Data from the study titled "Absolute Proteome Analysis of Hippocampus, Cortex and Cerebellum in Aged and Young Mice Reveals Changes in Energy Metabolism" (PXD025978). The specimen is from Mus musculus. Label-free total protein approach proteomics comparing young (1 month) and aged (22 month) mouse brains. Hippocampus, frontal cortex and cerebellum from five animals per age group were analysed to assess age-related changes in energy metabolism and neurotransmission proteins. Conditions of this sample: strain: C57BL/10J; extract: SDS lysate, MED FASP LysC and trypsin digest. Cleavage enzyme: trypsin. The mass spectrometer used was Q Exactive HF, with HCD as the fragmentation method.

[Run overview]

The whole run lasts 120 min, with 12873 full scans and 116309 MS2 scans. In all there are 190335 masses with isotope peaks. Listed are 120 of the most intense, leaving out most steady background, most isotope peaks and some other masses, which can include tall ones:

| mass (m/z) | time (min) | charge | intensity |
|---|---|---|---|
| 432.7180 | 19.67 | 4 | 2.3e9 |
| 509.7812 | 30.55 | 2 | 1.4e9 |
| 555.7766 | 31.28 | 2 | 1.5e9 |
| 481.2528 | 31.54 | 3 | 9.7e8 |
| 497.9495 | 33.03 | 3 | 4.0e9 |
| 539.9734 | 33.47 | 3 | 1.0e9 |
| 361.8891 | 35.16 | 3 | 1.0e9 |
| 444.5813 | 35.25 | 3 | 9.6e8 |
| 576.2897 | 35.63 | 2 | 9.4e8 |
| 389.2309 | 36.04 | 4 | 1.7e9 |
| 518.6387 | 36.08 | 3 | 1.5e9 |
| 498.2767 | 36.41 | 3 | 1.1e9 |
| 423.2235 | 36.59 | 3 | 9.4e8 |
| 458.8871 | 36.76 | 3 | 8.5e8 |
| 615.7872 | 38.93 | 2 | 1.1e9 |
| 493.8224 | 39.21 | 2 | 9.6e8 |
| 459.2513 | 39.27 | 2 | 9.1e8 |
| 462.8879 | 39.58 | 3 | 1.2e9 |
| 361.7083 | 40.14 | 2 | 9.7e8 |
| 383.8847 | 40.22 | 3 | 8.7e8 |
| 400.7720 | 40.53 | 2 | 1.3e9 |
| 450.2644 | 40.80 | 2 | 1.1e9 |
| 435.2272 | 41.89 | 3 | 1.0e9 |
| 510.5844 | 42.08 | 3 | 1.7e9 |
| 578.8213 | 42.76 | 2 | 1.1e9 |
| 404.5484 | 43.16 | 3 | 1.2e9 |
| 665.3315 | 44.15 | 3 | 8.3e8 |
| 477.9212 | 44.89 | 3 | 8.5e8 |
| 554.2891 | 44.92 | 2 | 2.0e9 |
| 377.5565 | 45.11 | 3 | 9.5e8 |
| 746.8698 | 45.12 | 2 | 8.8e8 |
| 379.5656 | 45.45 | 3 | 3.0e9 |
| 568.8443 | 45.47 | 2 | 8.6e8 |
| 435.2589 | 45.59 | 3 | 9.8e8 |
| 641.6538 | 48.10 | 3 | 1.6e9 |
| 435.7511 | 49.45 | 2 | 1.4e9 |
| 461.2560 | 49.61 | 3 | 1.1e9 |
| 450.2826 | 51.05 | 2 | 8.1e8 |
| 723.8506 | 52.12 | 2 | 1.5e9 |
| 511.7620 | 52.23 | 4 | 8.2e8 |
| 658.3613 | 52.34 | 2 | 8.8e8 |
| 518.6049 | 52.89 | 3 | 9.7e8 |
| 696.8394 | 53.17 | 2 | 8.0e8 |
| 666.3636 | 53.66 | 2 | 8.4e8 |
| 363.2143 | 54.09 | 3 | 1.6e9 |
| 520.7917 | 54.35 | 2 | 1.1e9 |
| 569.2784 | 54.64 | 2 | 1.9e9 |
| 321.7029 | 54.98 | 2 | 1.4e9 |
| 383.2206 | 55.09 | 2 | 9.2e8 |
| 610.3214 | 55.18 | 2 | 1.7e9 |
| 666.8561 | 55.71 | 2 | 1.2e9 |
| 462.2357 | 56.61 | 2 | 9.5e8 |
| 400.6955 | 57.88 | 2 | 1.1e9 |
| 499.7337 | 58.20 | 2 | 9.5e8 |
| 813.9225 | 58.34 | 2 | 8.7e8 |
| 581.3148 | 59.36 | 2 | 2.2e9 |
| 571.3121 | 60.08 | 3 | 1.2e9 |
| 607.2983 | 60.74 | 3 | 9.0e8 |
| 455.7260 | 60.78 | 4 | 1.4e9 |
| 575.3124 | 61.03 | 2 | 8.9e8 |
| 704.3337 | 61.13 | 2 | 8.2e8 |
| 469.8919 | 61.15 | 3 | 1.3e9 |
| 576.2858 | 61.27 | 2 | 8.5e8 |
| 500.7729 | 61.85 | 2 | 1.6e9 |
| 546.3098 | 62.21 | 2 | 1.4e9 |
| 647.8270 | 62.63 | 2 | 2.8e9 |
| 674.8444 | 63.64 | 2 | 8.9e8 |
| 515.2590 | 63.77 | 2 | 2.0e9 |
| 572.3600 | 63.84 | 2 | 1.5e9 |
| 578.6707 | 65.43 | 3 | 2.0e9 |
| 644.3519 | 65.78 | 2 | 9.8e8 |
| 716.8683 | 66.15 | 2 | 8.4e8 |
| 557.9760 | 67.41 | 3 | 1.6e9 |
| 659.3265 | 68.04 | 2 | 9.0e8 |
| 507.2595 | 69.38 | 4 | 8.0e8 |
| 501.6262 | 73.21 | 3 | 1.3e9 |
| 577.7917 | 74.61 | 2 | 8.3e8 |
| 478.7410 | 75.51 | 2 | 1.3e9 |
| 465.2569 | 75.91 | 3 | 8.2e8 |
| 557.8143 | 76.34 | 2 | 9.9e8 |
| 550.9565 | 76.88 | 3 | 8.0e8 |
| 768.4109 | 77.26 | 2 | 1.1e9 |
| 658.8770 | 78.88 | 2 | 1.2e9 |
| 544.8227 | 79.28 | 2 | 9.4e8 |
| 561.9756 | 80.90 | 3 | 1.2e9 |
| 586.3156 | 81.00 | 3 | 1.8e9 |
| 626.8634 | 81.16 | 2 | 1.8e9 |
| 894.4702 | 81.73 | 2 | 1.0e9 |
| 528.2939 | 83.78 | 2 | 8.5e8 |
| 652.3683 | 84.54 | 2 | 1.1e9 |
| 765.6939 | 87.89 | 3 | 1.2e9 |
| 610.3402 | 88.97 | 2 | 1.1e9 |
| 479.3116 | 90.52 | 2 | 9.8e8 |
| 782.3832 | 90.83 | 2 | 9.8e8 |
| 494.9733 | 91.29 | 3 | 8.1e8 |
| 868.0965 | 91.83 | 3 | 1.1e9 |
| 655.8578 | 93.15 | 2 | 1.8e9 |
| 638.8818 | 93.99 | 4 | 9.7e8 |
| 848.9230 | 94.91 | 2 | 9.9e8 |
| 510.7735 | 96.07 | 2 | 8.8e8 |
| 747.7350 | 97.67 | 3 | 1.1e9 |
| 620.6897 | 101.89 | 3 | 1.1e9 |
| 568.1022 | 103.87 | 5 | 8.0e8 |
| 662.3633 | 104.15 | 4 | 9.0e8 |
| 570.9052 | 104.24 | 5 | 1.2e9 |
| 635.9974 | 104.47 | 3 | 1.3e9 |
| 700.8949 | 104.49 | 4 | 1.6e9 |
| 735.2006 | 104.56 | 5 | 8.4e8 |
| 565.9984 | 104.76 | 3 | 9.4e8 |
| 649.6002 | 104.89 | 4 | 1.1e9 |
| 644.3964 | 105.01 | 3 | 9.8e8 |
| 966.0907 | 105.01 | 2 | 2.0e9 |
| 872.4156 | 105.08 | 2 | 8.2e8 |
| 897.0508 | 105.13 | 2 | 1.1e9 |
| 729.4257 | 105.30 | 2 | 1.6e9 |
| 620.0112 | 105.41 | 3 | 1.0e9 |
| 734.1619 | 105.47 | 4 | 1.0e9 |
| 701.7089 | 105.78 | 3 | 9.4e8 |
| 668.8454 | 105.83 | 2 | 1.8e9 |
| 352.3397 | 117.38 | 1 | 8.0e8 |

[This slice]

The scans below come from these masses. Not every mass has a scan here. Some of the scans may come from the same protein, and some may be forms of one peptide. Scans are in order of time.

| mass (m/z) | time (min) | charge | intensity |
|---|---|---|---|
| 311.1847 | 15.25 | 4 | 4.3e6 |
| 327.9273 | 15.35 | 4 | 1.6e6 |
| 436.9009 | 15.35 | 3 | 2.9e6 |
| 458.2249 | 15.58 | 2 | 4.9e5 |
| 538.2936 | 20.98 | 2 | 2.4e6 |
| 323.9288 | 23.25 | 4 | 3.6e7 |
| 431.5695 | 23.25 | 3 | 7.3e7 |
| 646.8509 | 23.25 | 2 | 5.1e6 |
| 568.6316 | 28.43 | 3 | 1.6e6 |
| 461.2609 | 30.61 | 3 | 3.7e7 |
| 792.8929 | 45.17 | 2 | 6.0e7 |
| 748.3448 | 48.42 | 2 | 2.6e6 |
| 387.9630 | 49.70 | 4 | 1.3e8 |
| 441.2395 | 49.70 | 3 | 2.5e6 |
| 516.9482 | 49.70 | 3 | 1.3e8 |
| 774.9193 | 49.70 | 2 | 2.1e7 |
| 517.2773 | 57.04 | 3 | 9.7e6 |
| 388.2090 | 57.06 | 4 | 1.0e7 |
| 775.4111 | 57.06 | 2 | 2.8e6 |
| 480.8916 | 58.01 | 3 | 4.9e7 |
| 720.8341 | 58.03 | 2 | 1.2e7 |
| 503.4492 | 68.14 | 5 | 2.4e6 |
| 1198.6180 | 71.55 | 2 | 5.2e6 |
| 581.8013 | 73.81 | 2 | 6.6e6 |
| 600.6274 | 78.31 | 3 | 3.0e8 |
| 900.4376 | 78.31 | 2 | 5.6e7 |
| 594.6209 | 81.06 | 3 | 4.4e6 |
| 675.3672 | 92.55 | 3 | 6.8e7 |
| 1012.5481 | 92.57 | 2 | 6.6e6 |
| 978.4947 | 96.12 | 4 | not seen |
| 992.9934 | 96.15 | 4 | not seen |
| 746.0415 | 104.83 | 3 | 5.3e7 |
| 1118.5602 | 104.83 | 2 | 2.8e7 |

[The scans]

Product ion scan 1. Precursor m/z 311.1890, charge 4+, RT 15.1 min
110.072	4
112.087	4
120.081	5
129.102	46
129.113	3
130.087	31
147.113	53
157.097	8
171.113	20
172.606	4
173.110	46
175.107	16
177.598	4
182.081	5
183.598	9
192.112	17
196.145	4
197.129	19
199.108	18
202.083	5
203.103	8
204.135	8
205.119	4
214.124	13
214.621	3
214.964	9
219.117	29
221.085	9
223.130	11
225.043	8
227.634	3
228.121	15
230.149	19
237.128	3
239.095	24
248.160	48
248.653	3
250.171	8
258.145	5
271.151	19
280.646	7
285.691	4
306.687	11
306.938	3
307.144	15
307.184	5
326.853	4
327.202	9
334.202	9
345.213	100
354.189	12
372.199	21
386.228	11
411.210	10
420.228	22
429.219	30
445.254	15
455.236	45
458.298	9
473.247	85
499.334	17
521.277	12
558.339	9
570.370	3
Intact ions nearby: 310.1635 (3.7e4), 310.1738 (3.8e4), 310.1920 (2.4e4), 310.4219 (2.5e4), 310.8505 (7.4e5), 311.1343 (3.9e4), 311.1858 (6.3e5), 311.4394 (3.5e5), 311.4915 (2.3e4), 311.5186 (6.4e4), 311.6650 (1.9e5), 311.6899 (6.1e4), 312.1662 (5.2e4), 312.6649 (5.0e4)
Possible peptides:
1. QLTKSNAPRVK - 0.99
From: Glutamate dehydrogenase 1, mitochondrial (Glud1, P26443)
Peak labels: 147.113 (y1) | 499.334 (y4) | 250.171 (y4^2+) | 570.370 (y5) | 285.691 (y5^2+) | 386.228 (y7^2+) | 334.202 (y9^3+) | 129.102 (y1-H2O) | 130.087 (y1-NH3) | 227.634 (b4-NH3^2+) | 271.151 (b5-NH3^2+) | 306.687 (parent-H2O^4+) | 112.087 (immonium R-NH3) | 129.113 (immonium R) | 306.938 (parent-H2O^4+ isotope)

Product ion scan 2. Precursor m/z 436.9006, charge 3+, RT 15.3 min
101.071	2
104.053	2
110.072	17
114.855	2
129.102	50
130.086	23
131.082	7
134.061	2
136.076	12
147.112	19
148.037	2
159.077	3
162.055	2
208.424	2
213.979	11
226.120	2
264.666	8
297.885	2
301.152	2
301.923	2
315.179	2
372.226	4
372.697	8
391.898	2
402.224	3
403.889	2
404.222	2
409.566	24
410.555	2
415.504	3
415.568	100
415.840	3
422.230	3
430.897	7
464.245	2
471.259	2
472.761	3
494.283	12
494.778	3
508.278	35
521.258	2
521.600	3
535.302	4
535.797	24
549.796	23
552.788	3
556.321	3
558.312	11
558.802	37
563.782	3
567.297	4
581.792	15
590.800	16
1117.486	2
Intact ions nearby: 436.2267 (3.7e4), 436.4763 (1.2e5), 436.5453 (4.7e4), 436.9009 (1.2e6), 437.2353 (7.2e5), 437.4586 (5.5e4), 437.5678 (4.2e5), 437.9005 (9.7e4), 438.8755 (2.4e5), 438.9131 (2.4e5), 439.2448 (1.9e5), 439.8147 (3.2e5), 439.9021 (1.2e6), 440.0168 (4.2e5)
Possible peptides:
1. SARQIMRTAM(ox)K - 0.98
From: Glutamate dehydrogenase 1, mitochondrial (Glud1, P26443)
Peak labels: 147.112 (y1) | 159.077 (b2) | 315.179 (b3) | 556.321 (b5) | 422.230 (b7^2+) | 472.761 (b8^2+) | 508.278 (b9^2+) | 581.792 (b10^2+) | 129.102 (y1-H2O) | 130.086 (y1-NH3) | 567.297 (y9-NH3^2+) | 464.245 (b8-NH3^2+) | 131.082 (a2) | 415.568 (parent-CH4SO^3+) | 430.897 (parent-H2O^3+) | 101.071 (immonium Q) | 104.053 (immonium M)

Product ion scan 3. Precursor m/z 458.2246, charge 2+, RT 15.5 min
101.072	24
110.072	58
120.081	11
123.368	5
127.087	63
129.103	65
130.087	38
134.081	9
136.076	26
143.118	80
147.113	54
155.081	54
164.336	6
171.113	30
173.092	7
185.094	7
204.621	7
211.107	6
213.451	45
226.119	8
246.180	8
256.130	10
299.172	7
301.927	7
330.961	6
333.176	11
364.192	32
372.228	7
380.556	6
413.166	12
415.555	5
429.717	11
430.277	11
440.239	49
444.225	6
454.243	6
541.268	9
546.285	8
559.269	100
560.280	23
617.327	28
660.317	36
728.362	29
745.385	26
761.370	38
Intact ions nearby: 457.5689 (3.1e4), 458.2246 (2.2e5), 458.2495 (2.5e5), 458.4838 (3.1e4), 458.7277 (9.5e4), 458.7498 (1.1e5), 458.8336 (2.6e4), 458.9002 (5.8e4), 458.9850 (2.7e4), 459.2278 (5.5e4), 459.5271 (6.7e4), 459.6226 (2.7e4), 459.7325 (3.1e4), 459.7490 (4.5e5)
Possible peptides:
1. GPTTPEADK - 0.99
From: Glutamate dehydrogenase 1, mitochondrial (Glud1, P26443)
Peak labels: 147.113 (y1) | 333.176 (y3) | 559.269 (y5) | 660.317 (y6) | 761.370 (y7) | 429.717 (y8^2+) | 155.081 (b2) | 256.130 (b3) | 129.103 (y1-H2O) | 130.087 (y1-NH3) | 541.268 (y5-H2O) | 127.087 (a2) | 413.166 (PEAD internal)

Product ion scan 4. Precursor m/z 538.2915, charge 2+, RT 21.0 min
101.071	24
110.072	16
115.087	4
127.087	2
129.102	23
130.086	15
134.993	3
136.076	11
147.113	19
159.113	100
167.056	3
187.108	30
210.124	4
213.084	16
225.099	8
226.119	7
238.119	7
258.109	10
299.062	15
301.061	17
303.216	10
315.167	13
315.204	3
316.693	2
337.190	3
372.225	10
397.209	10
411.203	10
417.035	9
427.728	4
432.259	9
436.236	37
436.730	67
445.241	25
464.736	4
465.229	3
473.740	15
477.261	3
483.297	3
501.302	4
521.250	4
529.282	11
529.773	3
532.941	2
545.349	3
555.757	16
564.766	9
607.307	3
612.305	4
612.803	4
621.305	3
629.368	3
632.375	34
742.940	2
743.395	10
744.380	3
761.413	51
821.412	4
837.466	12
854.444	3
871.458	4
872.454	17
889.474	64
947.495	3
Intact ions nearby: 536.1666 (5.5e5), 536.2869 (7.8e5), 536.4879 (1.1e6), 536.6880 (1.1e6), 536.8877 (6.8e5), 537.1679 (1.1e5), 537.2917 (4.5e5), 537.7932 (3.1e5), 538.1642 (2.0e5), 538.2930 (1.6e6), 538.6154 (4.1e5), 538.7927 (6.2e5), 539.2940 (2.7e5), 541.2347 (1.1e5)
Possible peptides:
1. SVQESLERK - 0.99
From: Glutamate dehydrogenase 1, mitochondrial (Glud1, P26443)
Peak labels: 147.113 (y1) | 303.216 (y2) | 432.259 (y3) | 545.349 (y4) | 632.375 (y5) | 316.693 (y5^2+) | 761.413 (y6) | 889.474 (y7) | 445.241 (y7^2+) | 187.108 (b2) | 315.167 (b3) | 129.102 (y1-H2O) | 130.086 (y1-NH3) | 743.395 (y6-H2O) | 744.380 (y6-NH3) | 871.458 (y7-H2O) | 872.454 (y7-NH3) | 436.236 (y7-H2O^2+) | 436.730 (y7-NH3^2+) | 159.113 (a2) | 529.282 (parent-H2O^2+) | 529.773 (parent-NH3^2+) | 258.109 (QE internal) | 101.071 (immonium Q)

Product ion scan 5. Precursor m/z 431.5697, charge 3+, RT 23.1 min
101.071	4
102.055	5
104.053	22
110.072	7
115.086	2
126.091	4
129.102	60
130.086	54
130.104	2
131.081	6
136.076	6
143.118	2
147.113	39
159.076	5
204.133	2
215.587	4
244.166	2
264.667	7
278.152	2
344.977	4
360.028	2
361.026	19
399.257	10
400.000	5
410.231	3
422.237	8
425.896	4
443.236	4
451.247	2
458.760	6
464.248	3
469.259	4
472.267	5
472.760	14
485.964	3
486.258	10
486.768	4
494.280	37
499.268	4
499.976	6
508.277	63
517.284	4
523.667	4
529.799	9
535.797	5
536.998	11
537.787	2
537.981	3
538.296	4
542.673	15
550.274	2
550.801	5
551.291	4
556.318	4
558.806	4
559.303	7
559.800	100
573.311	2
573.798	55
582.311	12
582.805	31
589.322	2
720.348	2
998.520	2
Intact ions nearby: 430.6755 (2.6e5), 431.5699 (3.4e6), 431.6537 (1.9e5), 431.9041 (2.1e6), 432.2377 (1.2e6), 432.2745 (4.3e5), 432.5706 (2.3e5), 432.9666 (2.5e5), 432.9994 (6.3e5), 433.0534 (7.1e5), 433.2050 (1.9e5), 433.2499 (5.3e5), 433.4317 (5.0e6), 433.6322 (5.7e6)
Relative to scan 2, the neutral mass is about 15.99 Da lighter. The peaks in common include that scan's b2, b5, b7^2+, b8^2+, b9^2+ and y1. Shifted by that mass, divided by the ion's charge: scan 2's b10^2+ to 573.798.
Possible peptides:
1. SARQIMRTAMK - 0.99
From: Glutamate dehydrogenase 1, mitochondrial (Glud1, P26443)
Peak labels: 147.113 (y1) | 278.152 (y2) | 159.076 (b2) | 443.236 (b4) | 556.318 (b5) | 422.237 (b7^2+) | 472.760 (b8^2+) | 508.277 (b9^2+) | 573.798 (b10^2+) | 129.102 (y1-H2O) | 130.086 (y1-NH3) | 720.348 (y6-NH3) | 558.806 (y9-H2O^2+) | 559.303 (y9-NH3^2+) | 464.248 (b8-NH3^2+) | 998.520 (b9-NH3) | 499.268 (b9-H2O^2+) | 131.081 (a2) | 425.896 (parent-NH3^3+) | 101.071 (immonium Q) | 104.053 (immonium M) | 130.104 (y1-H2O isotope)

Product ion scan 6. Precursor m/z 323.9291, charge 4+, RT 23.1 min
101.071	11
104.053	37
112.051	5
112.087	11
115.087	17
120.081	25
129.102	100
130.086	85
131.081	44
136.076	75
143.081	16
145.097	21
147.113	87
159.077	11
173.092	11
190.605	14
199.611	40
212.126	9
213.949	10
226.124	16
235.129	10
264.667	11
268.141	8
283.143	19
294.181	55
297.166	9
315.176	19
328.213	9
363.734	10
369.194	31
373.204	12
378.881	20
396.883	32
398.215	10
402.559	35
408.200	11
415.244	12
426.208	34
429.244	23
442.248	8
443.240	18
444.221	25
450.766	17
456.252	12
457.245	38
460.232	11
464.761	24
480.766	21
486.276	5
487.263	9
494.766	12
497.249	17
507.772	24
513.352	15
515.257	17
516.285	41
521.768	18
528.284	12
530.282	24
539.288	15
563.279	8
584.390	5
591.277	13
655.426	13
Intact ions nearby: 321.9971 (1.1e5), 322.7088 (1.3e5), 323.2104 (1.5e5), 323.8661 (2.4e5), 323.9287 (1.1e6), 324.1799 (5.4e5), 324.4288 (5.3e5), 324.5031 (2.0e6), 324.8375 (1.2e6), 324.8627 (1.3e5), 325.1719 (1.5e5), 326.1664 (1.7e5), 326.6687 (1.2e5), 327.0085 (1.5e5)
The same neutral mass as scan 5, in a different charge state and at about the same time. Shared peaks include that scan's b2, b4 and y1.
Possible peptides:
1. SARQIMRTAMK - 0.99
From: Glutamate dehydrogenase 1, mitochondrial (Glud1, P26443)
Peak labels: 147.113 (y1) | 369.194 (y6^2+) | 378.881 (y9^3+) | 402.559 (y10^3+) | 159.077 (b2) | 315.176 (b3) | 443.240 (b4) | 129.102 (y1-H2O) | 130.086 (y1-NH3) | 297.166 (b3-H2O) | 426.208 (b4-NH3) | 131.081 (a2) | 415.244 (a4) | 460.232 (MRTA internal) | 101.071 (immonium Q) | 104.053 (immonium M) | 112.087 (immonium R-NH3)
Further peaks fit a co-eluting peptide: ERGTAYFK (3+, m/z 324.50): 294.181 (y2) | 444.221 (b4) | 457.245 (y3) | 515.257 (b5) | 528.284 (y4)

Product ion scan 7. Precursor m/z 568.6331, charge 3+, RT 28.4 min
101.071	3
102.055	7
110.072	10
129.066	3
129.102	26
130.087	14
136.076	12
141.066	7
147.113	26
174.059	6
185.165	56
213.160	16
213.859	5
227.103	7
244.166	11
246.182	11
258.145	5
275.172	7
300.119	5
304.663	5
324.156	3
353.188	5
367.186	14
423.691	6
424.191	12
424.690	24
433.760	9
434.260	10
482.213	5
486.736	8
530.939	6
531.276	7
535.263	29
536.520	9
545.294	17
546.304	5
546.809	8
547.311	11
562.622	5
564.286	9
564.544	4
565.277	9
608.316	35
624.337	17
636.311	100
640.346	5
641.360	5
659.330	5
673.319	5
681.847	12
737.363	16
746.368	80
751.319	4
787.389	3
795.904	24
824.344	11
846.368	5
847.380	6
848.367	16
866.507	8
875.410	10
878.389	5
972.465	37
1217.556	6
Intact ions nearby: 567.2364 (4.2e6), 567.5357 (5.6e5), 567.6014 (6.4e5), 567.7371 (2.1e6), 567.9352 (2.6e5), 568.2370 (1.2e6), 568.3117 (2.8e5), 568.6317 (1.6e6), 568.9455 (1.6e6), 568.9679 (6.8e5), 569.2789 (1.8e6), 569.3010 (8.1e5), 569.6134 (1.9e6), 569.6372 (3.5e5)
Possible peptides:
1. LVEDLKTRESEEQK - 0.90
From: Glutamate dehydrogenase 1, mitochondrial (Glud1, P26443)
Peak labels: 147.113 (y1) | 275.172 (y2) | 624.337 (y10^2+) | 681.847 (y11^2+) | 746.368 (y12^2+) | 795.904 (y13^2+) | 530.939 (y13^3+) | 213.160 (b2) | 129.102 (y1-H2O) | 130.087 (y1-NH3) | 258.145 (y2-NH3) | 737.363 (y12-H2O^2+) | 787.389 (y13-NH3^2+) | 185.165 (a2) | 101.071 (immonium Q) | 102.055 (immonium E) | 531.276 (y13^3+ isotope)

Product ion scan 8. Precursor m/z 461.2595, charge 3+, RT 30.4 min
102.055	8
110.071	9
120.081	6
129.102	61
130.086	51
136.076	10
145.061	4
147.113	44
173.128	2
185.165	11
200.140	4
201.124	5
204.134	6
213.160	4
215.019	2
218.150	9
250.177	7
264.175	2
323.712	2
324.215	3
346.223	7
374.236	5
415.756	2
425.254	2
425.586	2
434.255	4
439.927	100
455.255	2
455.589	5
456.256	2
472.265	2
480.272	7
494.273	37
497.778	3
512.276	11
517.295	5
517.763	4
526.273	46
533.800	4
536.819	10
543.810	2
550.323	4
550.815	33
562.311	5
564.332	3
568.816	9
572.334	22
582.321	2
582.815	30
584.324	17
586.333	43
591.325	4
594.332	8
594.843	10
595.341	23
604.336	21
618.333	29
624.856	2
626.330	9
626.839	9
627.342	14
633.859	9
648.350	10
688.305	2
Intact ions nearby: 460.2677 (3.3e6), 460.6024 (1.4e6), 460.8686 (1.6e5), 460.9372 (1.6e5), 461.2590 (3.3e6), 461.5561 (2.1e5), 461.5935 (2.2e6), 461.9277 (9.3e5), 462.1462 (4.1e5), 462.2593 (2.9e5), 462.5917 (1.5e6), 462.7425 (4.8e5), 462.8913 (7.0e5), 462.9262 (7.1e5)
Possible peptides:
1. ITRRFTM(ox)ELAK - 0.99
From: Glutamate dehydrogenase 1, mitochondrial (Glud1, P26443)
Peak labels: 147.113 (y1) | 218.150 (y2) | 584.324 (y9^2+) | 264.175 (b4^2+) | 526.273 (b8^2+) | 582.815 (b9^2+) | 618.333 (b10^2+) | 129.102 (y1-H2O) | 130.086 (y1-NH3) | 200.140 (y2-H2O) | 201.124 (y2-NH3) | 626.330 (y10-NH3^2+) | 517.763 (b8-NH3^2+) | 439.927 (parent-CH4SO^3+) | 455.255 (parent-H2O^3+) | 455.589 (parent-NH3^3+) | 102.055 (immonium E) | 120.081 (immonium F)

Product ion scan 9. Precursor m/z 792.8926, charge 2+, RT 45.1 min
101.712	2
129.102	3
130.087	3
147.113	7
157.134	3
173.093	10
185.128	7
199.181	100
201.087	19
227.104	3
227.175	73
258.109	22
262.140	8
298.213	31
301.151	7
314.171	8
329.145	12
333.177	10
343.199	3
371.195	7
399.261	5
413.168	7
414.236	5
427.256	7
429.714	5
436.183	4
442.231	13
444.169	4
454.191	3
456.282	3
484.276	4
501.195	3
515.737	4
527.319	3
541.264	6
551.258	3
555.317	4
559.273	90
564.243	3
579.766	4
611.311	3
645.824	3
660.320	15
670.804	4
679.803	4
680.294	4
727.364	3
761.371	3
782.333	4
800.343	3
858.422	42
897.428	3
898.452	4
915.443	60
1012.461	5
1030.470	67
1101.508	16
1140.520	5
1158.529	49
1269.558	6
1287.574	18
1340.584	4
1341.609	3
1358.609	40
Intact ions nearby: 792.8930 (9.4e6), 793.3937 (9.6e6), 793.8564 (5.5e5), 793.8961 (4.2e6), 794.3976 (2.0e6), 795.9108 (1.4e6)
Relative to scan 3, this peptide measures about 669.34 Da heavier. The peaks in common include that scan's y1, y3, y5, y6, y7 and y8^2+.
Possible peptides:
1. IIAEGAN(deam)GPTTPEADK - 0.99
From: Glutamate dehydrogenase 1, mitochondrial (Glud1, P26443)
Peak labels: 147.113 (y1) | 262.140 (y2) | 333.177 (y3) | 559.273 (y5) | 660.320 (y6) | 761.371 (y7) | 858.422 (y8) | 429.714 (y8^2+) | 915.443 (y9) | 1030.470 (y10) | 515.737 (y10^2+) | 1101.508 (y11) | 551.258 (y11^2+) | 1158.529 (y12) | 579.766 (y12^2+) | 1287.574 (y13) | 1358.609 (y14) | 679.803 (y14^2+) | 227.175 (b2) | 298.213 (b3) | 427.256 (b4) | 484.276 (b5) | 555.317 (b6) | 727.364 (b8) | 129.102 (y1-H2O) | 130.087 (y1-NH3) | 541.264 (y5-H2O) | 897.428 (y9-H2O) | 1012.461 (y10-H2O) | 1140.520 (y12-H2O) | 1269.558 (y13-H2O) | 670.804 (y14-H2O^2+) | 199.181 (a2) | 399.261 (a4) | 456.282 (a5) | 527.319 (a6) | 157.134 (IA-CO internal) | 173.093 (AE-CO internal) | 185.128 (IA internal) | 201.087 (AE internal) | 227.104 (PE internal) | 258.109 (AEG internal) | 314.171 (IAE internal) | 329.145 (AEGA internal) | 371.195 (IAEG internal) | 413.168 (PEAD internal)

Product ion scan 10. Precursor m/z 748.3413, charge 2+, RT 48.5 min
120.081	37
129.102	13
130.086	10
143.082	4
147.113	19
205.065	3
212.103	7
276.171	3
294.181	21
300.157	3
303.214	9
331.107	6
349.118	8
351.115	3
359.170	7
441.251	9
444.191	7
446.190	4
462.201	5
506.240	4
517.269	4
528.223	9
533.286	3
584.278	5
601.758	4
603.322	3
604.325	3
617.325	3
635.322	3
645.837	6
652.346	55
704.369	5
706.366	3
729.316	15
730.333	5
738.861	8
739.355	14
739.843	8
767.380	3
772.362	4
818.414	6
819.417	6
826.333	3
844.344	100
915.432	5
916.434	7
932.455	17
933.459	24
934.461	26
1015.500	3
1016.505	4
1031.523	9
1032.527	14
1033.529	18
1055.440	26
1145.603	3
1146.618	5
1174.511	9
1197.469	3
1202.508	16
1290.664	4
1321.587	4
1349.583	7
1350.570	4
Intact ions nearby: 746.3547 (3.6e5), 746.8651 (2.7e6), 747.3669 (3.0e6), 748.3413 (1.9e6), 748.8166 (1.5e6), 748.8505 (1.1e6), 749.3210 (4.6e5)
Possible peptides:
1. AAADREDDPNFFK - 0.90
From: Glutamate dehydrogenase 1, mitochondrial (Glud1, P26443)
Peak labels: 147.113 (y1) | 294.181 (y2) | 441.251 (y3) | 652.346 (y5) | 767.380 (y6) | 584.278 (y9^2+) | 143.082 (b2) | 729.316 (b7) | 844.344 (b8) | 1055.440 (b10) | 528.223 (b10^2+) | 1202.508 (b11) | 601.758 (b11^2+) | 1349.583 (b12) | 129.102 (y1-H2O) | 130.086 (y1-NH3) | 276.171 (y2-H2O) | 635.322 (y5-NH3) | 826.333 (b8-H2O) | 462.201 (b9-H2O^2+) | 1174.511 (a11) | 1321.587 (a12) | 212.103 (PN internal) | 359.170 (PNF internal) | 506.240 (PNFF internal) | 120.081 (immonium F)

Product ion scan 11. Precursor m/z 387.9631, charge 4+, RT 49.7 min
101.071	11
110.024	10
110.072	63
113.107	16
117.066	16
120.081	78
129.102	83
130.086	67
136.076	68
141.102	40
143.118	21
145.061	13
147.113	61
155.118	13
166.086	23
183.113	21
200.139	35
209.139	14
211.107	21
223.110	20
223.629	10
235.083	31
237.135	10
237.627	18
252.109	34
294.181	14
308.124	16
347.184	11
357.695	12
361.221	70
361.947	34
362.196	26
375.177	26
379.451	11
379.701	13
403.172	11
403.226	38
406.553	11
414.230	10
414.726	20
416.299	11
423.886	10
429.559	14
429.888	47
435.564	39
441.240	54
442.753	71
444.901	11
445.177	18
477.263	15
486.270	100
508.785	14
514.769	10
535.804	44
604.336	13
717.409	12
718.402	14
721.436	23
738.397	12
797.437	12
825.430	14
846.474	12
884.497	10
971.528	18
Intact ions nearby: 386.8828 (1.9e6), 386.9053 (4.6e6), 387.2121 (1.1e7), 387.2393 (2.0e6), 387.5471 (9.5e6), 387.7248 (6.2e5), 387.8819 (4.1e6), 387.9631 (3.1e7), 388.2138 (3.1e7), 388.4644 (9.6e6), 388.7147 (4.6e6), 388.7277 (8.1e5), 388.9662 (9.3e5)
Possible peptides:
1. NLNHVSYGRLTFK - 0.99
From: Glutamate dehydrogenase 1, mitochondrial (Glud1, P26443)
Peak labels: 147.113 (y1) | 294.181 (y2) | 721.436 (y6) | 361.221 (y6^2+) | 884.497 (y7) | 442.753 (y7^2+) | 971.528 (y8) | 486.270 (y8^2+) | 535.804 (y9^2+) | 604.336 (y10^2+) | 403.226 (y10^3+) | 441.240 (y11^3+) | 129.102 (y1-H2O) | 130.086 (y1-NH3) | 477.263 (y8-H2O^2+) | 211.107 (b2-NH3) | 200.139 (a2) | 209.139 (HV-CO internal) | 237.135 (HV internal) | 252.109 (NH internal) | 308.124 (SYG internal) | 110.072 (immonium H) | 120.081 (immonium F) | 136.076 (immonium Y)

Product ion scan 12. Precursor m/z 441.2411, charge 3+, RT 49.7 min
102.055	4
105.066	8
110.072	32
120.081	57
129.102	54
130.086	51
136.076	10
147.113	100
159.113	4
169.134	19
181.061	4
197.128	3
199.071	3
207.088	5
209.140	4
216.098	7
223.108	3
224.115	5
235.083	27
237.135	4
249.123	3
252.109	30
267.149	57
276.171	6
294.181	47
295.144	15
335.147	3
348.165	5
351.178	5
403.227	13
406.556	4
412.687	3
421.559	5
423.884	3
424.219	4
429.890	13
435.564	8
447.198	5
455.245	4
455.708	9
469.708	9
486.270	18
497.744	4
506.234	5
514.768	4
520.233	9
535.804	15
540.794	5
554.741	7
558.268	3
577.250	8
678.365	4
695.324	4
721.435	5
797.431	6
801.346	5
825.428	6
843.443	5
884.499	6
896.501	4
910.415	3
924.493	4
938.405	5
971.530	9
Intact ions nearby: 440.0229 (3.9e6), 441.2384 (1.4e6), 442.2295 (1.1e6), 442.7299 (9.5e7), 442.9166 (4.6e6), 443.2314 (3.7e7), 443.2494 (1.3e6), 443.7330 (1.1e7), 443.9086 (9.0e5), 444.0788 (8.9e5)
Compared with scan 11, this peptide measures about 227.12 Da lighter. The two peak together, so the shorter may have broken off the longer in the ion source. Recurring here: scan 11's y1, y2, y6, y7, y8, y8^2+, y9^2+ and y10^3+.
Possible peptides:
1. NHVSYGRLTFK - 0.99
From: Glutamate dehydrogenase 1, mitochondrial (Glud1, P26443)
Peak labels: 147.113 (y1) | 294.181 (y2) | 721.435 (y6) | 884.499 (y7) | 971.530 (y8) | 486.270 (y8^2+) | 535.804 (y9^2+) | 403.227 (y10^3+) | 252.109 (b2) | 351.178 (b3) | 514.768 (b9^2+) | 129.102 (y1-H2O) | 130.086 (y1-NH3) | 276.171 (y2-H2O) | 235.083 (b2-NH3) | 224.115 (a2) | 435.564 (parent-NH3^3+) | 209.140 (HV-CO internal) | 237.135 (HV internal) | 249.123 (TF internal) | 110.072 (immonium H) | 120.081 (immonium F) | 136.076 (immonium Y)

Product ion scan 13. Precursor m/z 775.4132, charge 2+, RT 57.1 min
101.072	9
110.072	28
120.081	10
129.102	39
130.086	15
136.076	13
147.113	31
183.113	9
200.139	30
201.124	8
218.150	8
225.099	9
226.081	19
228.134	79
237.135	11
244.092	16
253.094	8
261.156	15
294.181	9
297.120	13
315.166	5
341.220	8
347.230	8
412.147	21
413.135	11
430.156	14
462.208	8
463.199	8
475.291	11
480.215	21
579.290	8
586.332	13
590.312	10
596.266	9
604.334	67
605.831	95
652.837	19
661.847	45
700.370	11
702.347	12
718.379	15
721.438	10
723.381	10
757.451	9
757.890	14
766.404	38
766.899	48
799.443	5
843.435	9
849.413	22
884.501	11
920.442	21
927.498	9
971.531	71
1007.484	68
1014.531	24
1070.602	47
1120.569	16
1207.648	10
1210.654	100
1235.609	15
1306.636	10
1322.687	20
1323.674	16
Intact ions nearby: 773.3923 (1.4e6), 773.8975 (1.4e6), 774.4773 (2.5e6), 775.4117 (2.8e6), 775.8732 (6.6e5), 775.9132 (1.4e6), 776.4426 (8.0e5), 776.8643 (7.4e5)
Compared with scan 11, this peptide measures about 0.99 Da heavier. Recurring here: that scan's y1, y2, y6, y7, y8 and y10^2+.
Possible peptides:
1. NLN(deam)HVSYGRLTFK - 0.99
From: Glutamate dehydrogenase 1, mitochondrial (Glud1, P26443)
Peak labels: 147.113 (y1) | 294.181 (y2) | 721.438 (y6) | 884.501 (y7) | 971.531 (y8) | 1070.602 (y9) | 1207.648 (y10) | 604.334 (y10^2+) | 1322.687 (y11) | 661.847 (y11^2+) | 718.379 (y12^2+) | 228.134 (b2) | 480.215 (b4) | 579.290 (b5) | 702.347 (b12^2+) | 129.102 (y1-H2O) | 130.086 (y1-NH3) | 652.837 (y11-H2O^2+) | 462.208 (b4-H2O) | 463.199 (b4-NH3) | 200.139 (a2) | 315.166 (a3) | 766.404 (parent-H2O^2+) | 766.899 (parent-NH3^2+) | 225.099 (N(deam)H-CO internal) | 237.135 (HV internal) | 253.094 (N(deam)H internal) | 110.072 (immonium H) | 120.081 (immonium F) | 136.076 (immonium Y)

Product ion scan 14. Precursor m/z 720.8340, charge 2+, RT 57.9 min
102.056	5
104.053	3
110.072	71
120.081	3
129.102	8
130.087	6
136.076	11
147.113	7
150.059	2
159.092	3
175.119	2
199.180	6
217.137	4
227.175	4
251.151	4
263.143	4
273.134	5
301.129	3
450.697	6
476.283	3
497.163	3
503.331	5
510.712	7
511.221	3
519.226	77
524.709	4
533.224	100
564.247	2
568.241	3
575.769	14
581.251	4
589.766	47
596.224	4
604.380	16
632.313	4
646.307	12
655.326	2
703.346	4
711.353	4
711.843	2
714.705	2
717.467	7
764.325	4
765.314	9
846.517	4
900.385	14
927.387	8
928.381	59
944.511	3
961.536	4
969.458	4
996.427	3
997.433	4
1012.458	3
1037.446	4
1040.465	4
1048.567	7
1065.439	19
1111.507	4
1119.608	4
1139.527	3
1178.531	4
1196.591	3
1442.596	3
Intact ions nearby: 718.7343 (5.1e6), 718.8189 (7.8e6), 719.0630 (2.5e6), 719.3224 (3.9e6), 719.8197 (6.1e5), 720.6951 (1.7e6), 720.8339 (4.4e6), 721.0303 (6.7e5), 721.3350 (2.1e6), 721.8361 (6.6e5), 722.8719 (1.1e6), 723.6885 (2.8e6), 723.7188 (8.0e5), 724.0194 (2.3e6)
Possible peptides:
1. YERDSNYHLLM - 0.99
From: Glutamate dehydrogenase 1, mitochondrial (Glud1, P26443)
Peak labels: 150.059 (y1) | 263.143 (y2) | 564.247 (b4) | 765.314 (b6) | 928.381 (b7) | 1065.439 (b8) | 533.224 (b8^2+) | 1178.531 (b9) | 589.766 (b9^2+) | 646.307 (b10^2+) | 524.709 (b8-NH3^2+) | 581.251 (b9-NH3^2+) | 900.385 (a7) | 1037.446 (a8) | 199.180 (LL-CO internal) | 227.175 (LL internal) | 251.151 (HL internal) | 273.134 (YH-CO internal) | 301.129 (YH internal) | 102.056 (immonium E) | 104.053 (immonium M) | 110.072 (immonium H) | 136.076 (immonium Y)

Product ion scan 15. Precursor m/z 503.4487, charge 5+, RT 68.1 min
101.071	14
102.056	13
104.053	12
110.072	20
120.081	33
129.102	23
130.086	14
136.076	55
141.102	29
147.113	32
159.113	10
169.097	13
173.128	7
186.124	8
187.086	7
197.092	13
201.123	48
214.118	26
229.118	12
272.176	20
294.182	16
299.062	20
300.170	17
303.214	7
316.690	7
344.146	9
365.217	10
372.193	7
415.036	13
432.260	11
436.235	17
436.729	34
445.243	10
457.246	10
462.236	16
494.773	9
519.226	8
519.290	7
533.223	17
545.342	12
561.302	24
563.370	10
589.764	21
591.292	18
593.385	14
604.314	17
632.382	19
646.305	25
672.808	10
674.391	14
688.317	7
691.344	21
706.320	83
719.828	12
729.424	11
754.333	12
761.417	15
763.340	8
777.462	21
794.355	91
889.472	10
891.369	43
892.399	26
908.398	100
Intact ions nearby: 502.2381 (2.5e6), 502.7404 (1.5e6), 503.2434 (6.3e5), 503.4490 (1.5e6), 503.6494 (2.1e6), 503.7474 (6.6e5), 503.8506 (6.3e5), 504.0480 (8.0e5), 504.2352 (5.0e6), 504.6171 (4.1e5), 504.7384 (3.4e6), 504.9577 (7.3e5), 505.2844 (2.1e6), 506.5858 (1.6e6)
Relative to scan 14, the neutral mass is about 1072.55 Da heavier. Shared peaks include scan 14's b8^2+, b9^2+ and b10^2+.
Possible peptides:
1. YERDSNYHLLM(ox)SVQESLERK - 0.99
From: Glutamate dehydrogenase 1, mitochondrial (Glud1, P26443)
Peak labels: 147.113 (y1) | 303.214 (y2) | 432.260 (y3) | 545.342 (y4) | 632.382 (y5) | 316.690 (y5^2+) | 761.417 (y6) | 889.472 (y7) | 445.243 (y7^2+) | 494.773 (y8^2+) | 533.223 (b8^2+) | 589.764 (b9^2+) | 646.305 (b10^2+) | 719.828 (b11^2+) | 763.340 (b12^2+) | 129.102 (y1-H2O) | 130.086 (y1-NH3) | 436.235 (y7-H2O^2+) | 436.729 (y7-NH3^2+) | 754.333 (b12-H2O^2+) | 101.071 (immonium Q) | 102.056 (immonium E) | 104.053 (immonium M) | 110.072 (immonium H) | 136.076 (immonium Y)

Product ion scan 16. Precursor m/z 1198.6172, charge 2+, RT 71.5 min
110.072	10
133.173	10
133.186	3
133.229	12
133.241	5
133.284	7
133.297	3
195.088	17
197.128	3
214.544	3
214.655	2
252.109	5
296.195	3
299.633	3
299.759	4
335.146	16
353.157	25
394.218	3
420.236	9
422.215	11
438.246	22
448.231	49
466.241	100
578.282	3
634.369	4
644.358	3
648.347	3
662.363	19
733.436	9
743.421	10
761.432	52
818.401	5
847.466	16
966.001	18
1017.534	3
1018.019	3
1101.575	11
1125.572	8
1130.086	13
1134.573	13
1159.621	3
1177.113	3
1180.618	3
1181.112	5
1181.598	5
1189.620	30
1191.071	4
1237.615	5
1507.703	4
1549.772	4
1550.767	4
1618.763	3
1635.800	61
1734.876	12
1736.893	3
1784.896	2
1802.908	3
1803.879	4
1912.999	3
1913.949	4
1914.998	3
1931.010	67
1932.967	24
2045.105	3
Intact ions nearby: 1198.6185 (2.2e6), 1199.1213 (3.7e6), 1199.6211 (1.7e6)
Possible peptides:
1. HGGTIPVVPTAEFQDRISGASEK - 0.99
From: Glutamate dehydrogenase 1, mitochondrial (Glud1, P26443)
Peak labels: 578.282 (y6) | 847.466 (y8) | 1237.615 (y11) | 1635.800 (y15) | 818.401 (y15^2+) | 1734.876 (y16) | 1931.010 (y18) | 966.001 (y18^2+) | 1101.575 (y21^2+) | 1130.086 (y22^2+) | 195.088 (b2) | 252.109 (b3) | 353.157 (b4) | 466.241 (b5) | 662.363 (b7) | 761.432 (b8) | 1159.621 (b12) | 1549.772 (b15) | 1017.534 (b20^2+) | 1125.572 (b22^2+) | 1618.763 (y15-NH3) | 1912.999 (y18-H2O) | 1913.949 (y18-NH3) | 335.146 (b4-H2O) | 448.231 (b5-H2O) | 644.358 (b7-H2O) | 743.421 (b8-H2O) | 438.246 (a5) | 634.369 (a7) | 733.436 (a8) | 1189.620 (parent-H2O^2+) | 197.128 (PV internal) | 296.195 (PVV internal) | 110.072 (immonium H) | 1550.767 (b15 isotope)

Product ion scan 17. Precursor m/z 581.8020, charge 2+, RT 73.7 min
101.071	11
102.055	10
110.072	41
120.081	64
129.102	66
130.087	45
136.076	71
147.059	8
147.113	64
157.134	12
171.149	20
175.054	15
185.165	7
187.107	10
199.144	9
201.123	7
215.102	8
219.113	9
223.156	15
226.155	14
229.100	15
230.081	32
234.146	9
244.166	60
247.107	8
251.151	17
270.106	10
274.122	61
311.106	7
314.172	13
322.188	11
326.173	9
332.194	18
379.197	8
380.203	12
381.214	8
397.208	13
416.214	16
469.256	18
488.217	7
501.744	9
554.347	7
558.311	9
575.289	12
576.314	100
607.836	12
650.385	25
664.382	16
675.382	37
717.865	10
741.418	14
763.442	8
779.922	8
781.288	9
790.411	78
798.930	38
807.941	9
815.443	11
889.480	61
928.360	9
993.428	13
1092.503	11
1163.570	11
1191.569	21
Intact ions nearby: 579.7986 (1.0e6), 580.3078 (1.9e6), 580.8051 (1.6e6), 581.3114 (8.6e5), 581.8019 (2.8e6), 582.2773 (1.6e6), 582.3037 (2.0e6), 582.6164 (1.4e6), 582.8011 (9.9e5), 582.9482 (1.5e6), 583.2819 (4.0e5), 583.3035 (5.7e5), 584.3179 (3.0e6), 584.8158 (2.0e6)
Possible peptides:
1. CAVVDVPFGGAK - 0.99
From: Glutamate dehydrogenase 1, mitochondrial (Glud1, P26443)
Peak labels: 147.113 (y1) | 332.194 (y4) | 576.314 (y6) | 675.382 (y7) | 790.411 (y8) | 889.480 (y9) | 175.054 (b2) | 274.122 (b3) | 488.217 (b5) | 129.102 (y1-H2O) | 130.087 (y1-NH3) | 201.123 (y2-NH3) | 147.059 (a2) | 171.149 (VV-CO internal) | 187.107 (VD-CO internal) | 199.144 (VV internal) | 215.102 (VD internal) | 314.172 (VVD internal) | 120.081 (immonium F)

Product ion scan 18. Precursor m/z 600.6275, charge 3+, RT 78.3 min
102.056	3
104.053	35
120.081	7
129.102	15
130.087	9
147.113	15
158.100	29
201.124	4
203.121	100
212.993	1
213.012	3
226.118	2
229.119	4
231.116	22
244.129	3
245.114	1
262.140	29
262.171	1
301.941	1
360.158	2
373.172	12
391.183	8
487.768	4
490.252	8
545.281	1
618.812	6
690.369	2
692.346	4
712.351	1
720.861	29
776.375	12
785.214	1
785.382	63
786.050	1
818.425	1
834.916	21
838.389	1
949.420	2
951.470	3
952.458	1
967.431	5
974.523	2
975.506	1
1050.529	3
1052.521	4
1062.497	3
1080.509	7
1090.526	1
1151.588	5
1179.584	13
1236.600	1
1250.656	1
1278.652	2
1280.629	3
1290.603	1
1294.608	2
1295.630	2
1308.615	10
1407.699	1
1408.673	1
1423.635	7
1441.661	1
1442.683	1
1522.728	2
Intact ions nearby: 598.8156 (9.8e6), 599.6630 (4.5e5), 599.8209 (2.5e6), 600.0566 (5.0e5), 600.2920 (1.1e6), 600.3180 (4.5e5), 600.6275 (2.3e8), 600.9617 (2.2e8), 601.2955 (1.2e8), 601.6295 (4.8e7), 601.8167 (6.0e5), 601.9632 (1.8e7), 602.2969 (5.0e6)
Possible peptides:
1. MVEGFFDRGASIVEDK - 0.99
From: Glutamate dehydrogenase 1, mitochondrial (Glud1, P26443)
Peak labels: 147.113 (y1) | 262.140 (y2) | 391.183 (y3) | 490.252 (y4) | 690.369 (y6) | 818.425 (y8) | 974.523 (y9) | 487.768 (y9^2+) | 545.281 (y10^2+) | 618.812 (y11^2+) | 692.346 (y12^2+) | 720.861 (y13^2+) | 785.382 (y14^2+) | 834.916 (y15^2+) | 231.116 (b2) | 360.158 (b3) | 129.102 (y1-H2O) | 130.087 (y1-NH3) | 244.129 (y2-H2O) | 245.114 (y2-NH3) | 373.172 (y3-H2O) | 712.351 (y13-NH3^2+) | 776.375 (y14-H2O^2+) | 203.121 (a2) | 201.124 (SI internal) | 229.119 (VE internal) | 102.056 (immonium E) | 104.053 (immonium M) | 120.081 (immonium F)

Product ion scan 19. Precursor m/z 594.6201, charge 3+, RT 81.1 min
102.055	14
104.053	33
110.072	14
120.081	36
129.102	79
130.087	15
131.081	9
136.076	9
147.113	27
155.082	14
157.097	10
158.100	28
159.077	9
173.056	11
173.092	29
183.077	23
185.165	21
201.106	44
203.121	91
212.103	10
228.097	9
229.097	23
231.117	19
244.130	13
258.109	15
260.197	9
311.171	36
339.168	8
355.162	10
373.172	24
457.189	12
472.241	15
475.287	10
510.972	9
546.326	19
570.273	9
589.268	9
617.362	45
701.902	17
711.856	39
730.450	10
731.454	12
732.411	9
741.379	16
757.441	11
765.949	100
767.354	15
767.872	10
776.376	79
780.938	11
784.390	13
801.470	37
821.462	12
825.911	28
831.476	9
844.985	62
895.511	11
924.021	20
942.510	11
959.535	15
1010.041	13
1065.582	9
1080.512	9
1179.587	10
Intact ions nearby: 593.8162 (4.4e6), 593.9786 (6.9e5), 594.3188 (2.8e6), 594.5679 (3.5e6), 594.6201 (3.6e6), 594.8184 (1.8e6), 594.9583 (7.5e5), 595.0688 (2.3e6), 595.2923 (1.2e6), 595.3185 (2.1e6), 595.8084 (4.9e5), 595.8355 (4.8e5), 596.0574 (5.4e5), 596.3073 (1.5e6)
Possible peptides:
1. MVEGFFDRGASIVED(-h2o)K - 0.35
From: Glutamate dehydrogenase 1, mitochondrial (Glud1, P26443), if the peptide is right
Peak labels: 147.113 (y1) | 244.130 (y2) | 373.172 (y3) | 472.241 (y4) | 711.856 (y13^2+) | 776.376 (y14^2+) | 825.911 (y15^2+) | 231.117 (b2) | 129.102 (y1-H2O) | 130.087 (y1-NH3) | 355.162 (y3-H2O) | 203.121 (a2) | 102.055 (immonium E) | 104.053 (immonium M) | 120.081 (immonium F)

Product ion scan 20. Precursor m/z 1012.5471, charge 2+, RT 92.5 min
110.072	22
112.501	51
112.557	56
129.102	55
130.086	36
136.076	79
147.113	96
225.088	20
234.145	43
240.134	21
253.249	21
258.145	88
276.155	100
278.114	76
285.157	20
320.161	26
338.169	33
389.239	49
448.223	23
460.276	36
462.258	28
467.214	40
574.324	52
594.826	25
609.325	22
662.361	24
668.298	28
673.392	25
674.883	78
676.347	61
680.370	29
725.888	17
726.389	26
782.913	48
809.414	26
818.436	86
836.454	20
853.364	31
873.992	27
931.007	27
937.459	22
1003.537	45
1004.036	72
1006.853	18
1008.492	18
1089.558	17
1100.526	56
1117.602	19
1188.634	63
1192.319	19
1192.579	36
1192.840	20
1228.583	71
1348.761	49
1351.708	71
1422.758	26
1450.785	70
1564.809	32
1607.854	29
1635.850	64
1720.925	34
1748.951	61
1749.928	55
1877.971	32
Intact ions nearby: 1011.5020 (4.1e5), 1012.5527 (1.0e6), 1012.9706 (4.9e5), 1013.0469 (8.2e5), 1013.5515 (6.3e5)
Possible peptides:
1. YNLGLDLRTAAYVNAIEK - 0.99
From: Glutamate dehydrogenase 1, mitochondrial (Glud1, P26443)
Peak labels: 147.113 (y1) | 276.155 (y2) | 389.239 (y3) | 460.276 (y4) | 574.324 (y5) | 673.392 (y6) | 836.454 (y7) | 1348.761 (y12) | 674.883 (y12^2+) | 873.992 (y16^2+) | 931.007 (y17^2+) | 278.114 (b2) | 448.223 (b4) | 1117.602 (b10) | 1188.634 (b11) | 594.826 (b11^2+) | 1351.708 (b12) | 676.347 (b12^2+) | 1450.785 (b13) | 725.888 (b13^2+) | 1564.809 (b14) | 782.913 (b14^2+) | 1635.850 (b15) | 818.436 (b15^2+) | 1748.951 (b16) | 1877.971 (b17) | 129.102 (y1-H2O) | 130.086 (y1-NH3) | 258.145 (y2-H2O) | 609.325 (y11-H2O^2+) | 809.414 (b15-H2O^2+) | 1607.854 (a15) | 1003.537 (parent-H2O^2+) | 1004.036 (parent-NH3^2+) | 285.157 (NLG internal) | 136.076 (immonium Y) | 726.389 (b13^2+ isotope)

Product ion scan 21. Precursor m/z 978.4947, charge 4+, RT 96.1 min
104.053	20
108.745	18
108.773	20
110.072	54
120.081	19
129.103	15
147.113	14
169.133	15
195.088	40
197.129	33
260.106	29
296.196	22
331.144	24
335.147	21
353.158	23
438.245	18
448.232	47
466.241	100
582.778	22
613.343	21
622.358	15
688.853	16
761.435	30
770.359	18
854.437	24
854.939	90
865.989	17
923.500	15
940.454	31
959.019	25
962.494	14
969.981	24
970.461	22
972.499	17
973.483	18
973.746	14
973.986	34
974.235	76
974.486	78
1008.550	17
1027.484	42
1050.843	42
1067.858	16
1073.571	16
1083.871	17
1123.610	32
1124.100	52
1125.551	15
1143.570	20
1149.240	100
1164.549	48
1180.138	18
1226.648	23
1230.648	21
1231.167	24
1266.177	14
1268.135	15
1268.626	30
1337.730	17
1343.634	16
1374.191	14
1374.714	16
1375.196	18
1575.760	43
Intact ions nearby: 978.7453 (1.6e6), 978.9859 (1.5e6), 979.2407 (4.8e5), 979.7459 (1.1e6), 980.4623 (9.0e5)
Possible peptides:
1. HGGTIPVVPTAEFQDRISGASEK(ac)DIVHSGLAYTMER - 0.30
From: Glutamate dehydrogenase 1, mitochondrial (Glud1, P26443), if the peptide is right
Peak labels: 770.359 (y6) | 940.454 (y8) | 1027.484 (y9) | 1164.549 (y10) | 582.778 (y10^2+) | 688.853 (y12^2+) | 1575.760 (y28^2+) | 1050.843 (y28^3+) | 1083.871 (y29^3+) | 1149.240 (y31^3+) | 195.088 (b2) | 353.158 (b4) | 466.241 (b5) | 761.435 (b8) | 1125.551 (b22^2+) | 1268.135 (b24^2+) | 1374.191 (b26^2+) | 335.147 (b4-H2O) | 448.232 (b5-H2O) | 973.483 (b19-NH3^2+) | 438.245 (a5) | 973.986 (parent-H2O^4+) | 974.235 (parent-NH3^4+) | 169.133 (PV-CO internal) | 197.129 (PV internal) | 296.196 (PVV internal) | 104.053 (immonium M) | 110.072 (immonium H) | 120.081 (immonium F) | 974.486 (parent-NH3^4+ isotope) | 1268.626 (b24^2+ isotope)

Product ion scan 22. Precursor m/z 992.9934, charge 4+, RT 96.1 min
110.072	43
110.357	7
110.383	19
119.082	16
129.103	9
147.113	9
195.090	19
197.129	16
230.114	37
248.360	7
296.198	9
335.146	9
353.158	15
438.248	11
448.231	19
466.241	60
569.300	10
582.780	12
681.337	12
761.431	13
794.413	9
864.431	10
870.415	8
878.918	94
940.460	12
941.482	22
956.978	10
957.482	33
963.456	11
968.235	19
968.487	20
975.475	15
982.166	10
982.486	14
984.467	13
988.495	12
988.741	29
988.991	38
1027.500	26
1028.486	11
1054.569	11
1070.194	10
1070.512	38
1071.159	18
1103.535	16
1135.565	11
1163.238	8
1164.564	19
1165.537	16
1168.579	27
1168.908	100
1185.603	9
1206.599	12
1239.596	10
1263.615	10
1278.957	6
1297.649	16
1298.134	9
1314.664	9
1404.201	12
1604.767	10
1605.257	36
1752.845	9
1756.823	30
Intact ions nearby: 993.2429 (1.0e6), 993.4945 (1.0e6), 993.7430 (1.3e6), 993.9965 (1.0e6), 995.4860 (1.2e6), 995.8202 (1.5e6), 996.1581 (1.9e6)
Possible peptides: no confident match

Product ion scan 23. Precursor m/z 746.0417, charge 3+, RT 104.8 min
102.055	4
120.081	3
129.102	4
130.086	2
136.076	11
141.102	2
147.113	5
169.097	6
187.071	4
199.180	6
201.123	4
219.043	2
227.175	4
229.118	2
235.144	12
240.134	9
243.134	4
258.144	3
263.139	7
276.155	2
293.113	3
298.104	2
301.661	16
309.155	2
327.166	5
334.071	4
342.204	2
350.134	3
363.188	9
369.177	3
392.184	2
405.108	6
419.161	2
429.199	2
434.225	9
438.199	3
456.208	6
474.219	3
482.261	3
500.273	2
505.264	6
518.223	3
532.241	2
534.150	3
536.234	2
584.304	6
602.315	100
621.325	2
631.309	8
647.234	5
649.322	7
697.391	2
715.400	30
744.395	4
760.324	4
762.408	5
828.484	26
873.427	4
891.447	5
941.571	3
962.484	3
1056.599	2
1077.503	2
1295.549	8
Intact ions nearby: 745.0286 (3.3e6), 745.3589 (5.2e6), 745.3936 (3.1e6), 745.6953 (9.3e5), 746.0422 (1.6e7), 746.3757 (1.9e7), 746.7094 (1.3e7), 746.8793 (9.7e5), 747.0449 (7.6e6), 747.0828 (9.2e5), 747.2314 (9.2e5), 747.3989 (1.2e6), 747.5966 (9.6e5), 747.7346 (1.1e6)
Possible peptides:
1. VYEGSILEADCDILIPAASEK - 0.99
From: Glutamate dehydrogenase 1, mitochondrial (Glud1, P26443)
Peak labels: 147.113 (y1) | 276.155 (y2) | 363.188 (y3) | 434.225 (y4) | 505.264 (y5) | 602.315 (y6) | 301.661 (y6^2+) | 715.400 (y7) | 828.484 (y8) | 941.571 (y9) | 1056.599 (y10) | 263.139 (b2) | 392.184 (b3) | 536.234 (b5) | 649.322 (b6) | 762.408 (b7) | 891.447 (b8) | 962.484 (b9) | 1077.503 (b10) | 1295.549 (b12) | 129.102 (y1-H2O) | 130.086 (y1-NH3) | 258.144 (y2-H2O) | 584.304 (y6-H2O) | 697.391 (y7-H2O) | 518.223 (b5-H2O) | 631.309 (b6-H2O) | 744.395 (b7-H2O) | 873.427 (b8-H2O) | 235.144 (a2) | 621.325 (a6) | 141.102 (PA-CO internal) | 169.097 (PA internal) | 187.071 (EG internal) | 199.180 (IL-CO internal) | 201.123 (SI internal) | 219.043 (DC internal) | 227.175 (IL internal) | 229.118 (DI internal) | 240.134 (PAA internal) | 243.134 (LE internal) | 293.113 (YE internal) | 327.166 (PAAS internal) | 334.071 (DCD internal) | 342.204 (DIL internal) | 350.134 (YEG internal) | 405.108 (ADCD internal) | 429.199 (LEAD internal) | 456.208 (PAASE internal) | 102.055 (immonium E) | 136.076 (immonium Y)

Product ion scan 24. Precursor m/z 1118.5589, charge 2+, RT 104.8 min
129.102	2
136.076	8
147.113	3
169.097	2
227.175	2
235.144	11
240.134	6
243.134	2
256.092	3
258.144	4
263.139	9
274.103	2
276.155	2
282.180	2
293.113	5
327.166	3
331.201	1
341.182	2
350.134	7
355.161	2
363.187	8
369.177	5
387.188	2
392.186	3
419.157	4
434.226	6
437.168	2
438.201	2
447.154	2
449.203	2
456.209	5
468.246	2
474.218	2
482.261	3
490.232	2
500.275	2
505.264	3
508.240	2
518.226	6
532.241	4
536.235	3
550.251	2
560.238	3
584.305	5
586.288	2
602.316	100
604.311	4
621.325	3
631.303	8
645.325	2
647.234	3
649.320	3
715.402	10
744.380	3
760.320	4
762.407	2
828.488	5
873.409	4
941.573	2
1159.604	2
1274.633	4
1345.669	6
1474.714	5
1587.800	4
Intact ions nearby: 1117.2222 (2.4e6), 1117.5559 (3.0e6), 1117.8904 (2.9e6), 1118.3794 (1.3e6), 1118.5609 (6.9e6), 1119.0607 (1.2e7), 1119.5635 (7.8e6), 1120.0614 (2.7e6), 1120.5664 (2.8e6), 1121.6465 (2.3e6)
Same neutral mass as scan 23, in a different charge state and at about the same time. Recurring here: scan 23's y2, y3, y4, y5, y6, y7, y8 and y9.
Possible peptides:
1. VYEGSILEADCDILIPAASEK - 0.99
From: Glutamate dehydrogenase 1, mitochondrial (Glud1, P26443)
Peak labels: 147.113 (y1) | 276.155 (y2) | 363.187 (y3) | 434.226 (y4) | 505.264 (y5) | 602.316 (y6) | 715.402 (y7) | 828.488 (y8) | 941.573 (y9) | 1159.604 (y11) | 1274.633 (y12) | 1345.669 (y13) | 1474.714 (y14) | 1587.800 (y15) | 263.139 (b2) | 392.186 (b3) | 449.203 (b4) | 536.235 (b5) | 649.320 (b6) | 762.407 (b7) | 129.102 (y1-H2O) | 258.144 (y2-H2O) | 584.305 (y6-H2O) | 518.226 (b5-H2O) | 631.303 (b6-H2O) | 235.144 (a2) | 508.240 (a5) | 621.325 (a6) | 169.097 (PA internal) | 227.175 (IL internal) | 240.134 (PAA internal) | 243.134 (LE internal) | 256.092 (EGS-H2O internal) | 274.103 (EGS internal) | 282.180 (IPA internal) | 293.113 (YE internal) | 327.166 (PAAS internal) | 350.134 (YEG internal) | 387.188 (EGSI internal) | 437.168 (YEGS internal) | 447.154 (DCDI internal) | 456.209 (PAASE internal) | 136.076 (immonium Y)

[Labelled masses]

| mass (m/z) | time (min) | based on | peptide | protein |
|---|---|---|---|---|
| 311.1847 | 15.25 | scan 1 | QLTKSNAPRVK | Glud1 |
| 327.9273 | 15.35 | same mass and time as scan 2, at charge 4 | SARQIMRTAM(ox)K | Glud1 |
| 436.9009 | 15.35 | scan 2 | SARQIMRTAM(ox)K | Glud1 |
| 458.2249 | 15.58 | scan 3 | GPTTPEADK | Glud1 |
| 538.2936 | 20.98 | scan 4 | SVQESLERK | Glud1 |
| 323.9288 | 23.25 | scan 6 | SARQIMRTAMK | Glud1 |
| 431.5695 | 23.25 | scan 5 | SARQIMRTAMK | Glud1 |
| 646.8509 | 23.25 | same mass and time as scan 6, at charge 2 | SARQIMRTAMK | Glud1 |
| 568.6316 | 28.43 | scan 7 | LVEDLKTRESEEQK | Glud1 |
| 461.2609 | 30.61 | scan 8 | ITRRFTM(ox)ELAK | Glud1 |
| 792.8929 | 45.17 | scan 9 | IIAEGAN(deam)GPTTPEADK | Glud1 |
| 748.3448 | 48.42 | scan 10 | AAADREDDPNFFK | Glud1 |
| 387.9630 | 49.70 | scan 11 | NLNHVSYGRLTFK | Glud1 |
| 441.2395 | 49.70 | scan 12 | NHVSYGRLTFK | Glud1 |
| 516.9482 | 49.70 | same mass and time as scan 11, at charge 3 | NLNHVSYGRLTFK | Glud1 |
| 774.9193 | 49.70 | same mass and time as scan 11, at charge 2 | NLNHVSYGRLTFK | Glud1 |
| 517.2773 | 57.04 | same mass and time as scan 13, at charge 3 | NLN(deam)HVSYGRLTFK | Glud1 |
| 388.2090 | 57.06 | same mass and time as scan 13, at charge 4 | NLN(deam)HVSYGRLTFK | Glud1 |
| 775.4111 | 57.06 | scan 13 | NLN(deam)HVSYGRLTFK | Glud1 |
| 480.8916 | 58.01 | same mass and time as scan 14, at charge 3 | YERDSNYHLLM | Glud1 |
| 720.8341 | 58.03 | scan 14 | YERDSNYHLLM | Glud1 |
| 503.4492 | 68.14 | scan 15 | YERDSNYHLLM(ox)SVQESLERK | Glud1 |
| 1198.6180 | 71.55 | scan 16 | HGGTIPVVPTAEFQDRISGASEK | Glud1 |
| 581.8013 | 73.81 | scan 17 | CAVVDVPFGGAK | Glud1 |
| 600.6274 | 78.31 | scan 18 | MVEGFFDRGASIVEDK | Glud1 |
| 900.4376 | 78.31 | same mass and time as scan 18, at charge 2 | MVEGFFDRGASIVEDK | Glud1 |
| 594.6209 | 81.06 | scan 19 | MVEGFFDRGASIVED(-h2o)K (only a guess) | Glud1, if the peptide is right |
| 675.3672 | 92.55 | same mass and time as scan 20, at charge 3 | YNLGLDLRTAAYVNAIEK | Glud1 |
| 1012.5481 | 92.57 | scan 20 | YNLGLDLRTAAYVNAIEK | Glud1 |
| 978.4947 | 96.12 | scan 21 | HGGTIPVVPTAEFQDRISGASEK(ac)DIVHSGLAYTMER (only a guess) | Glud1, if the peptide is right |
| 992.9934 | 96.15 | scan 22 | unassigned | - |
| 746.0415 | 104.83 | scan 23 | VYEGSILEADCDILIPAASEK | Glud1 |
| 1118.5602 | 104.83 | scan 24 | VYEGSILEADCDILIPAASEK | Glud1 |

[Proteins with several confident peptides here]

- Scans 1, 2, 3, 4, 5, 6, 7, 8, 9, 10, 11, 12, 13, 14, 15, 16, 17, 18, 20, 23 and 24: 17 peptides of Glutamate dehydrogenase 1, mitochondrial (Glud1, P26443). These scans cover residues 56-98, 172-183, 201-211, 366-397, 400-415, 445-477, 481-503 and 517-545 of its 558 residues. Scans 19 and 21 may belong here too.